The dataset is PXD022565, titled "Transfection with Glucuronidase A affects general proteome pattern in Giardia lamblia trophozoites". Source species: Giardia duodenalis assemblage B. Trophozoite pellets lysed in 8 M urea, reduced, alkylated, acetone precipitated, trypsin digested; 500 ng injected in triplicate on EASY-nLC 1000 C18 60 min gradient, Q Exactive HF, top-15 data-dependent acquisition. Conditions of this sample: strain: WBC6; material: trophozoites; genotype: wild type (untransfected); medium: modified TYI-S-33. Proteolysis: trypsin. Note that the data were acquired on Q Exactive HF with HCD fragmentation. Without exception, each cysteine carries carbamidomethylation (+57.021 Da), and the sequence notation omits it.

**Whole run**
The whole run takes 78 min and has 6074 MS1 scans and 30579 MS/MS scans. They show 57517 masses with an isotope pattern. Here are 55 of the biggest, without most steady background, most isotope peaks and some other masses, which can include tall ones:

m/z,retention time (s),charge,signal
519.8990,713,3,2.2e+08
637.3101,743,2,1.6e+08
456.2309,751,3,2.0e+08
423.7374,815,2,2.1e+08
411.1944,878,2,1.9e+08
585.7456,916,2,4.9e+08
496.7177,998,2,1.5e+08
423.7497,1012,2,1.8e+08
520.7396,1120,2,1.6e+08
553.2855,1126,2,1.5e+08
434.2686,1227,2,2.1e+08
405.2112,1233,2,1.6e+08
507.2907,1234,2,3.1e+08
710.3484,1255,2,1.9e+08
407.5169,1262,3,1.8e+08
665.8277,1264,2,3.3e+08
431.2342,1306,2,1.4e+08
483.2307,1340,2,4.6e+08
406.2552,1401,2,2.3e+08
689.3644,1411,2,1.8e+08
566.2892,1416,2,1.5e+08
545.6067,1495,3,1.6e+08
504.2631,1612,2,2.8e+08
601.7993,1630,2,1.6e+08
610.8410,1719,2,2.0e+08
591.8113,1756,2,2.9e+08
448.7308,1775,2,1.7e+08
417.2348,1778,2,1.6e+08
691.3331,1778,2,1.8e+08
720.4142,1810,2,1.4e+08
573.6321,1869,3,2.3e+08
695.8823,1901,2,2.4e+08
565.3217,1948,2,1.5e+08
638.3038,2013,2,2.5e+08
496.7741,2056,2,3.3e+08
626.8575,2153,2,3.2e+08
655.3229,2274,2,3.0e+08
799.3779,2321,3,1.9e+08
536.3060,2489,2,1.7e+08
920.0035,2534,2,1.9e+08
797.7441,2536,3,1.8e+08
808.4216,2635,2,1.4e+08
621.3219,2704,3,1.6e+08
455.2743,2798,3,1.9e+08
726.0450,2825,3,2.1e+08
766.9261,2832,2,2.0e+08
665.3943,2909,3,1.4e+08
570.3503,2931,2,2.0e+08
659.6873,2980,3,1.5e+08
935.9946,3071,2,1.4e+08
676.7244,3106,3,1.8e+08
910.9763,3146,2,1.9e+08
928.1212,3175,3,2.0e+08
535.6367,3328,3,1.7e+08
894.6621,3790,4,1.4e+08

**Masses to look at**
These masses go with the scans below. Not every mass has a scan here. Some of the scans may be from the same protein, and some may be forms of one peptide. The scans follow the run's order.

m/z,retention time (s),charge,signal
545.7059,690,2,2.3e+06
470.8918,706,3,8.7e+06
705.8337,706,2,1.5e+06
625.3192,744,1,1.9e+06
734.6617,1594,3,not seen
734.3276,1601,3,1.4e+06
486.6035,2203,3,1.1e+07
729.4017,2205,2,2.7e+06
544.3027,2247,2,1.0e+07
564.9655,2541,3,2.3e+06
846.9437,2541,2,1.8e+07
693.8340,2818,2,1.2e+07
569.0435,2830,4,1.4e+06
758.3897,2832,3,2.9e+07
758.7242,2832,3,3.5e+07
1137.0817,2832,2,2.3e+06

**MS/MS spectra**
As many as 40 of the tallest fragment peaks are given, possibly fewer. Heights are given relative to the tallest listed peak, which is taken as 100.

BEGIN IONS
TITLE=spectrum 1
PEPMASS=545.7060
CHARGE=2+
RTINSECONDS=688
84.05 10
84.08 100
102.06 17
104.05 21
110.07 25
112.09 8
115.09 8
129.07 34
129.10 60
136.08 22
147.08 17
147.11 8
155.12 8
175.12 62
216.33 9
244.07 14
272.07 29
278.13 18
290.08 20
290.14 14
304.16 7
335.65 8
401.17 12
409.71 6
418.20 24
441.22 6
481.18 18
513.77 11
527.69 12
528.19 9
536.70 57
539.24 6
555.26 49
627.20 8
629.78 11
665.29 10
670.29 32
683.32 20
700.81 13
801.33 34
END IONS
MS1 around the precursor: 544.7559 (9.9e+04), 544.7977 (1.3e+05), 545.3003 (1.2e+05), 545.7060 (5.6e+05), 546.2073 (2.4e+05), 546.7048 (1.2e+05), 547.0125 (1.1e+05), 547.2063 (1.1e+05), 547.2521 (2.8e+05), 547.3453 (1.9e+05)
Assignments: 175.12 -> y1 +R; 290.14 -> y2 +D; 418.20 -> y3 +Q; 555.26 -> y4 +H; 278.13 -> y4 2+; 670.29 -> y5 +D; 335.65 -> y5 2+; 801.33 -> y6 +M; 401.17 -> y6 2+; 481.18 -> y7 2+ +C; 290.08 -> b2 +EC; 272.07 -> b2-H2O; 102.06 -> a1; 536.70 -> precursor-H2O 2+; 84.05 -> imm(E-H2O); 104.05 -> imm(M); 110.07 -> imm(H); 112.09 -> imm(R-NH3)
Top candidate: ECMDHQDR (prob. 0.99)
Protein: Protein Translation Elongation factor 2 (EF-2) (QR46_1356, A0A132NX19)

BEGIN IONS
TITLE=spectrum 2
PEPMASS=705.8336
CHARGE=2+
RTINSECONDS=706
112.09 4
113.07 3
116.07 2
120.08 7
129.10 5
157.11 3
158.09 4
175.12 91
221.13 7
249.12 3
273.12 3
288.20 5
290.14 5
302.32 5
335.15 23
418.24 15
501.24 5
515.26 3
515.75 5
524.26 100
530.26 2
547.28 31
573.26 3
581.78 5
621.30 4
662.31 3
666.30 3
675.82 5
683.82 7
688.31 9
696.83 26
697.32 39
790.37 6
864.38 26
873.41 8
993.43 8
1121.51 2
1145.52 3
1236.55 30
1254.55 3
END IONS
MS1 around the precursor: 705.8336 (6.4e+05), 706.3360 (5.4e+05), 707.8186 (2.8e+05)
Assignments: 175.12 -> y1 +R; 290.14 -> y2 +D; 418.24 -> y3 +K; 547.28 -> y4 +E; 662.31 -> y5 +D; 790.37 -> y6 +Q; 524.26 -> y8 2+ +TR; 581.78 -> y9 2+ +D; 249.12 -> b2 +FT; 621.30 -> b5 +DTR; 864.38 -> b7 +QD; 993.43 -> b8 +E; 1121.51 -> b9 +K; 1236.55 -> b10 +D; 157.11 -> y1-H2O; 158.09 -> y1-NH3; 273.12 -> y2-NH3; 530.26 -> y4-NH3; 515.26 -> y8-H2O 2+; 515.75 -> y8-NH3 2+; 1145.52 -> y9-NH3; 573.26 -> y9-NH3 2+; 221.13 -> a2; 696.83 -> precursor-H2O 2+; 697.32 -> precursor-NH3 2+; 501.24 -> internal DTRQ; 112.09 -> imm(R-NH3); 120.08 -> imm(F)
Top candidate: FTDTRQDEKDR (prob. 0.99)
Protein: Protein Translation Elongation factor 2 (EF-2) (QR46_1356, A0A132NX19)

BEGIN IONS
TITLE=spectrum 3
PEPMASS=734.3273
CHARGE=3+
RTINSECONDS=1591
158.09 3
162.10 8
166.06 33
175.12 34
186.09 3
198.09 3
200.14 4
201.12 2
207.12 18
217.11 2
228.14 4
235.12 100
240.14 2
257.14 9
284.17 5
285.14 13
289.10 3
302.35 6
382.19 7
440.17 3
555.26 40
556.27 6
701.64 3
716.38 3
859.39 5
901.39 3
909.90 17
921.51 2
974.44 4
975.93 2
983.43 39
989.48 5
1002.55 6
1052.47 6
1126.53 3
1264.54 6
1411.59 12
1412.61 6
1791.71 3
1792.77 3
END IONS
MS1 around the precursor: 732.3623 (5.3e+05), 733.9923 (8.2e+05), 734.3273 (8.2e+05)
Assignments: 175.12 -> y1 +R; 555.26 -> y4 +HQD; 859.39 -> y13 2+; 909.90 -> y14 2+ +T; 983.43 -> y15 2+ +F; 701.64 -> y16 3+ +H; 235.12 -> b2 +PH; 382.19 -> b3 +F; 158.09 -> y1-NH3; 901.39 -> y14-NH3 2+; 974.44 -> y15-H2O 2+; 217.11 -> b2-H2O; 207.12 -> a2; 257.14 -> internal HF-CO; 285.14 -> internal HF
Top candidate: PHFTTEQIRECMDHQDR via the M+1 peak (prob. 0.90)
Protein: Protein Translation Elongation factor 2 (EF-2) (QR46_1356, A0A132NX19)

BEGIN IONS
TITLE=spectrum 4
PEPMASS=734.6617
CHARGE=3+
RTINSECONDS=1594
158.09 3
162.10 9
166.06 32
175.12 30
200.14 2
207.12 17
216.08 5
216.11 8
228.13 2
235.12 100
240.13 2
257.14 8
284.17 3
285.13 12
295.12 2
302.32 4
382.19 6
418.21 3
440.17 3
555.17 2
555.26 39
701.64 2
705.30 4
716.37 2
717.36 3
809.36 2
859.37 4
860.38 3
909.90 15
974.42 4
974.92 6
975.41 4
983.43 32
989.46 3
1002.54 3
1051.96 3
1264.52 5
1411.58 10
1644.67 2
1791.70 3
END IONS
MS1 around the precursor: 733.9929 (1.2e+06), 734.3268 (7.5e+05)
Assignments: 175.12 -> y1 +R; 418.21 -> y3 +QD; 555.26 -> y4 +H; 859.37 -> y13 2+; 909.90 -> y14 2+ +T; 983.43 -> y15 2+ +F; 1051.96 -> y16 2+ +H; 701.64 -> y16 3+; 235.12 -> b2 +PH; 382.19 -> b3 +F; 158.09 -> y1-NH3; 974.42 -> y15-H2O 2+; 974.92 -> y15-NH3 2+; 207.12 -> a2; 257.14 -> internal HF-CO; 285.13 -> internal HF
Top candidate: PHFTTEQIRECMDHQDR via the M+2 peak (prob. 0.90)
Protein: Protein Translation Elongation factor 2 (EF-2) (QR46_1356, A0A132NX19)

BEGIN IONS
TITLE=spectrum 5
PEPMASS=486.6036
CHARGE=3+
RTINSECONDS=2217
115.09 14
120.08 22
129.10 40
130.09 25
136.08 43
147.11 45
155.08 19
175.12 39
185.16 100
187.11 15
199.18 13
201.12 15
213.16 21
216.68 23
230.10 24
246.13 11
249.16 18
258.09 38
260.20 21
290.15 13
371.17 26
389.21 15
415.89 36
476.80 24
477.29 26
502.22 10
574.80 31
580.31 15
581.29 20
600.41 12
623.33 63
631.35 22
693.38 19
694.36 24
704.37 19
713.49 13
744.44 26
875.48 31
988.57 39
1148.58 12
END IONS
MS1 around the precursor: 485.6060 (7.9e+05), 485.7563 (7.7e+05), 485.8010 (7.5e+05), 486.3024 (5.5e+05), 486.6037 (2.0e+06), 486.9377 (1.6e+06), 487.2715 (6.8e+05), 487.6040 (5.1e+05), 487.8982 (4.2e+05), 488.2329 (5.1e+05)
Assignments: 175.12 -> y1 +R; 290.15 -> y2 +D; 389.21 -> y3 +V; 631.35 -> y5 +NK; 744.44 -> y6 +L; 875.48 -> y7 +M; 988.57 -> y8 +L; 1148.58 -> y9 +C; 574.80 -> y9 2+; 623.33 -> y10 2+ +P; 415.89 -> y10 3+; 213.16 -> b2 +VI; 185.16 -> a2; 371.17 -> internal IPC; 502.22 -> internal PCLM
Top candidate: VIPCLMLNKVDR (prob. 0.99)
Protein: Protein Translation Elongation factor 2 (EF-2) (QR46_1356, A0A132NX19)

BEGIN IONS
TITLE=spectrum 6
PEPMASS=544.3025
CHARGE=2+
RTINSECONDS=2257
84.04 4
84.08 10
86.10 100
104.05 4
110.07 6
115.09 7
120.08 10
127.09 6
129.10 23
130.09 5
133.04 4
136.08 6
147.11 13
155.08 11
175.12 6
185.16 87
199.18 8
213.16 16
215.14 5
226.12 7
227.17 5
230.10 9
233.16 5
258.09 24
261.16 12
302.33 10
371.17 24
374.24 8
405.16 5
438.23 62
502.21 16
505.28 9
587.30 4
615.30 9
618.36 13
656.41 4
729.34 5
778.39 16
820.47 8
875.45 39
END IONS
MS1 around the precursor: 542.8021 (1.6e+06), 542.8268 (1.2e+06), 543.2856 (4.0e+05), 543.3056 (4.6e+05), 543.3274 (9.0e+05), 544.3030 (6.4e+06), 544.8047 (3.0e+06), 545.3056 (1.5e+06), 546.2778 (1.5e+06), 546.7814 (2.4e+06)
Compared with scan 5, the neutral mass is about 370.20 Da lighter. Shared peaks include that scan's b2. Moved by the same mass: scan 5's y5 to 261.16 (y2 here), y6 to 374.24 (y3 here), y7 to 505.28 (y4 here), y8 to 618.36 (y5 here), y9 to 778.39 (y6 here).
Assignments: 147.11 -> y1 +K; 261.16 -> y2 +N; 374.24 -> y3 +L; 505.28 -> y4 +M; 618.36 -> y5 +L; 778.39 -> y6 +C; 875.45 -> y7 +P; 438.23 -> y7 2+; 213.16 -> b2 +VI; 129.10 -> y1-H2O; 130.09 -> y1-NH3; 185.16 -> a2; 230.10 -> internal PC-CO; 258.09 -> internal PC; 371.17 -> internal IPC; 405.16 -> internal CLM; 502.21 -> internal PCLM; 729.34 -> internal PCLMLN; 84.08 -> imm(K-NH3); 86.10 -> imm(L/I); 104.05 -> imm(M); 133.04 -> imm(C(cam))
Top candidate: VIPCLMLNK (prob. 0.99)
Protein: Protein Translation Elongation factor 2 (EF-2) (QR46_1356, A0A132NX19)

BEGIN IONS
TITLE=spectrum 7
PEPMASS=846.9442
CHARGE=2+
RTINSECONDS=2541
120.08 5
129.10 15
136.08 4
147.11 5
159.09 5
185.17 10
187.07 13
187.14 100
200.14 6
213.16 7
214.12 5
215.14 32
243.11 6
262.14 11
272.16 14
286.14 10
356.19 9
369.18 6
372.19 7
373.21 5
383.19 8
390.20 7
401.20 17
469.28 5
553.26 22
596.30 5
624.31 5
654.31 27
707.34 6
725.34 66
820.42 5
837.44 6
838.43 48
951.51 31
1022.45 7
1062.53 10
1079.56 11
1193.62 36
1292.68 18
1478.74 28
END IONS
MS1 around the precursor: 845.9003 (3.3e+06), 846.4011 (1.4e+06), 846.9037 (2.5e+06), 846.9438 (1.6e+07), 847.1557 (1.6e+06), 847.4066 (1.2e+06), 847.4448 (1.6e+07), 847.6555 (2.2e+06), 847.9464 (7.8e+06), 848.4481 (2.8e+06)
Assignments: 147.11 -> y1 +K; 262.14 -> y2 +D; 390.20 -> y3 +Q; 553.26 -> y4 +Y; 654.31 -> y5 +T; 725.34 -> y6 +A; 838.43 -> y7 +I; 951.51 -> y8 +L; 1193.62 -> y10 +NQ; 1292.68 -> y11 +V; 1478.74 -> y13 +GE; 215.14 -> b2 +TI; 272.16 -> b3 +G; 401.20 -> b4 +E; 129.10 -> y1-H2O; 372.19 -> y3-H2O; 707.34 -> y6-H2O; 820.42 -> y7-H2O; 383.19 -> b4-H2O; 596.30 -> b6-H2O; 837.44 -> b8-H2O; 187.14 -> a2; 187.07 -> internal GE; 214.12 -> internal VN; 243.11 -> internal NQ; 286.14 -> internal GEV; 356.19 -> internal NQL; 469.28 -> internal NQLI; 136.08 -> imm(Y)
Top candidate: TIGEVNQLIATYQDK (prob. 0.99)
Protein: Protein Translation Elongation factor 2 (EF-2) (QR46_1356, A0A132NX19)

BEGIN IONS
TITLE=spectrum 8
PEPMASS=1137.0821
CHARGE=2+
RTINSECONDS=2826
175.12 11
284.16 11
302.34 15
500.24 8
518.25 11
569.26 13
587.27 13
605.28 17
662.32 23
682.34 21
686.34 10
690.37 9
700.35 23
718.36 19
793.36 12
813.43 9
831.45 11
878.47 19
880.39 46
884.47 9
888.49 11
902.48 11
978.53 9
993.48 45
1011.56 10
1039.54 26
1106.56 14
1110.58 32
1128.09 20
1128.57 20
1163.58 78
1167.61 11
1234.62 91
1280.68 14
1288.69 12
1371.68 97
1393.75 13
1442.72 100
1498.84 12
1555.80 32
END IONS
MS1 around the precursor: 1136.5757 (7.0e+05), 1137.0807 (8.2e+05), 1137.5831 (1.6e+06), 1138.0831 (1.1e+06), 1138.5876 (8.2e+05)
Assignments: 175.12 -> y1 +R; 662.32 -> y7; 793.36 -> y8 +M; 880.39 -> y9 +S; 993.48 -> y10 +I; 1106.56 -> y11 +I; 1163.58 -> y12 +G; 1234.62 -> y13 +A; 1371.68 -> y14 +H; 686.34 -> y14 2+; 1442.72 -> y15 +A; 1555.80 -> y16 +I; 605.28 -> b6; 718.36 -> b7 +L; 831.45 -> b8 +I; 902.48 -> b9 +A; 1039.54 -> b10 +H; 1110.58 -> b11 +A; 1167.61 -> b12 +G; 1280.68 -> b13 +I; 284.16 -> b3-H2O; 587.27 -> b6-H2O; 700.35 -> b7-H2O; 813.43 -> b8-H2O; 884.47 -> b9-H2O; 690.37 -> a7; 1128.57 -> precursor-NH3 2+
Top candidate: STLTDSLIAHAGIISMGSAGNTR (prob. 0.99)
Protein: Protein Translation Elongation factor 2 (EF-2) (QR46_1356, A0A132NX19)

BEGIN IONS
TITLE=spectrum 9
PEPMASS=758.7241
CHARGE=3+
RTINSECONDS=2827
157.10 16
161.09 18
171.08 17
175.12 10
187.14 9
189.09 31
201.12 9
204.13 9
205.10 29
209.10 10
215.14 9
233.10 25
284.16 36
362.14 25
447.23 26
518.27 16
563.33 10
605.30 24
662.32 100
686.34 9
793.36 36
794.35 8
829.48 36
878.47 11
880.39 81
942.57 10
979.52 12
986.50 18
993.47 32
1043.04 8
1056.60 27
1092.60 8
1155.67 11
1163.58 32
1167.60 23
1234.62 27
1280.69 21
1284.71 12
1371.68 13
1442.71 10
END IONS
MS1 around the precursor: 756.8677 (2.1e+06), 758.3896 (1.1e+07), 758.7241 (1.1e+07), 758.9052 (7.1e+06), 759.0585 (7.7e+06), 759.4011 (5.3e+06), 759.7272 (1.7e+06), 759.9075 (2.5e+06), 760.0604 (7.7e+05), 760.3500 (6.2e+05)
Assignments: 175.12 -> y1 +R; 447.23 -> y4 +GNT; 518.27 -> y5 +A; 605.30 -> y6 +S; 662.32 -> y7 +G; 793.36 -> y8 +M; 880.39 -> y9 +S; 993.47 -> y10 +I; 1163.58 -> y12 +GI; 1234.62 -> y13 +A; 1371.68 -> y14 +H; 686.34 -> y14 2+; 1442.71 -> y15 +A; 986.50 -> y20 2+; 1043.04 -> y21 2+ +L; 189.09 -> b2 +ST; 1167.60 -> b12; 1280.69 -> b13 +I; 171.08 -> b2-H2O; 284.16 -> b3-H2O; 161.09 -> a2; 187.14 -> internal TL-CO; 201.12 -> internal SL; 209.10 -> internal AH; 215.14 -> internal TL
Top candidate: STLTDSLIAHAGIISMGSAGNTR via the M+1 peak (prob. 0.99)
Protein: Protein Translation Elongation factor 2 (EF-2) (QR46_1356, A0A132NX19)

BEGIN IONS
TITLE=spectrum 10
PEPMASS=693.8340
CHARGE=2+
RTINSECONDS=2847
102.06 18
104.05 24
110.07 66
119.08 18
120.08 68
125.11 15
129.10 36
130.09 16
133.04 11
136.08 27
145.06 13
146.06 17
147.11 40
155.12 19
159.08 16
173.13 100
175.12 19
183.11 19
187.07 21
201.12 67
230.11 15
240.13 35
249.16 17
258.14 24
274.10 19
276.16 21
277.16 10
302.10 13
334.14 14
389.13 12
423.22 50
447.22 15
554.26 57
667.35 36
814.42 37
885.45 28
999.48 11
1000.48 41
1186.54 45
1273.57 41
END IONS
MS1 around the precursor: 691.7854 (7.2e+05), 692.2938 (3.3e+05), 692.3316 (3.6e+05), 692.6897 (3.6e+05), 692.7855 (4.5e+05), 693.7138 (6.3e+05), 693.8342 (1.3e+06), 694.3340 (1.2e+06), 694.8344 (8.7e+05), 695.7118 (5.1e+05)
Assignments: 147.11 -> y1 +K; 276.16 -> y2 +E; 423.22 -> y3 +F; 554.26 -> y4 +M; 667.35 -> y5 +L; 814.42 -> y6 +F; 885.45 -> y7 +A; 1000.48 -> y8 +D; 1186.54 -> y10 +GE; 1273.57 -> y11 +S; 201.12 -> b2 +LS; 258.14 -> b3 +G; 129.10 -> y1-H2O; 130.09 -> y1-NH3; 183.11 -> b2-H2O; 240.13 -> b3-H2O; 173.13 -> a2; 145.06 -> internal SG; 159.08 -> internal GE-CO; 187.07 -> internal GE; 274.10 -> internal SGE; 302.10 -> internal GED; 334.14 -> internal DAF; 389.13 -> internal SGED; 447.22 -> internal DAFL; 102.06 -> imm(E); 104.05 -> imm(M); 120.08 -> imm(F)
Top candidate: LSGEDAFLMFEK (prob. 0.99)
Protein: Protein Translation Elongation factor 2 (EF-2) (QR46_1356, A0A132NX19)

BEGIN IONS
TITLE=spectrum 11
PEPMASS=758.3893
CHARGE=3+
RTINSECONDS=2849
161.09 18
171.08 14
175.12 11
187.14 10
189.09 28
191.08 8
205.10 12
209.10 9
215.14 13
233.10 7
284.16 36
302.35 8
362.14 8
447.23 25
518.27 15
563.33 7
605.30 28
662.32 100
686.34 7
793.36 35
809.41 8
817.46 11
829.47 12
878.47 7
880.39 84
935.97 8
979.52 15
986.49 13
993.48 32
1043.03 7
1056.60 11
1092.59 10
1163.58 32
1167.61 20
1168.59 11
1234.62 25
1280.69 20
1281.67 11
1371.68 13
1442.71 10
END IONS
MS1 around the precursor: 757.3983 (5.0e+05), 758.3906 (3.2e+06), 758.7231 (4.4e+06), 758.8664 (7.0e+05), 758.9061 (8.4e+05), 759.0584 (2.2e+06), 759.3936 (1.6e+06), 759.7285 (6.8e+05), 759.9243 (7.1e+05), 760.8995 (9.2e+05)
Same neutral mass as scan 8, in a different charge state and at about the same time. Shared peaks include that scan's y8, y9, y10, y12, y13, y14, y14 2+ and y15.
Assignments: 175.12 -> y1 +R; 447.23 -> y4 +GNT; 518.27 -> y5 +A; 605.30 -> y6 +S; 662.32 -> y7 +G; 793.36 -> y8 +M; 880.39 -> y9 +S; 993.48 -> y10 +I; 1163.58 -> y12 +GI; 1234.62 -> y13 +A; 1371.68 -> y14 +H; 686.34 -> y14 2+; 1442.71 -> y15 +A; 935.97 -> y19 2+; 986.49 -> y20 2+ +T; 1043.03 -> y21 2+ +L; 189.09 -> b2 +ST; 1167.61 -> b12; 1280.69 -> b13 +I; 171.08 -> b2-H2O; 284.16 -> b3-H2O; 161.09 -> a2; 187.14 -> internal TL-CO; 209.10 -> internal AH; 215.14 -> internal TL
Top candidate: STLTDSLIAHAGIISMGSAGNTR (prob. 0.99)
Protein: Protein Translation Elongation factor 2 (EF-2) (QR46_1356, A0A132NX19)

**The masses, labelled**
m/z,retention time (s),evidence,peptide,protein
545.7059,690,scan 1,ECMDHQDR,Protein Translation Elongation factor 2 (EF-2) (A0A132NX19)
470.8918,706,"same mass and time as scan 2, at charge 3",FTDTRQDEKDR,Protein Translation Elongation factor 2 (EF-2) (A0A132NX19)
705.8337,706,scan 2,FTDTRQDEKDR,Protein Translation Elongation factor 2 (EF-2) (A0A132NX19)
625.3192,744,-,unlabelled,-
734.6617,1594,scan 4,PHFTTEQIRECMDHQDR via the M+2 peak,Protein Translation Elongation factor 2 (EF-2) (A0A132NX19)
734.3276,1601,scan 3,PHFTTEQIRECMDHQDR via the M+1 peak,Protein Translation Elongation factor 2 (EF-2) (A0A132NX19)
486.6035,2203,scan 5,VIPCLMLNKVDR,Protein Translation Elongation factor 2 (EF-2) (A0A132NX19)
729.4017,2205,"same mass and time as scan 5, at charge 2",VIPCLMLNKVDR,Protein Translation Elongation factor 2 (EF-2) (A0A132NX19)
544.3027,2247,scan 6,VIPCLMLNK,Protein Translation Elongation factor 2 (EF-2) (A0A132NX19)
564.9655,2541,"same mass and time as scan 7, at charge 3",TIGEVNQLIATYQDK,Protein Translation Elongation factor 2 (EF-2) (A0A132NX19)
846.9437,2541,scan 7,TIGEVNQLIATYQDK,Protein Translation Elongation factor 2 (EF-2) (A0A132NX19)
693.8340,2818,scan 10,LSGEDAFLMFEK,Protein Translation Elongation factor 2 (EF-2) (A0A132NX19)
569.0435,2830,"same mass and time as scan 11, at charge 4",STLTDSLIAHAGIISMGSAGNTR,Protein Translation Elongation factor 2 (EF-2) (A0A132NX19)
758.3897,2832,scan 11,STLTDSLIAHAGIISMGSAGNTR,Protein Translation Elongation factor 2 (EF-2) (A0A132NX19)
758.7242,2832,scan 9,STLTDSLIAHAGIISMGSAGNTR via the M+1 peak,Protein Translation Elongation factor 2 (EF-2) (A0A132NX19)
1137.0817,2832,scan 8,STLTDSLIAHAGIISMGSAGNTR,Protein Translation Elongation factor 2 (EF-2) (A0A132NX19)

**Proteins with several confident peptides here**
- Scans 1, 2, 3, 4, 5, 6, 7, 8, 9, 10 and 11: 8 peptides of Protein Translation Elongation factor 2 (EF-2) (QR46_1356, A0A132NX19). These scans cover residues 2-18, 33-66, 186-197 and 204-230 of its 898 residues.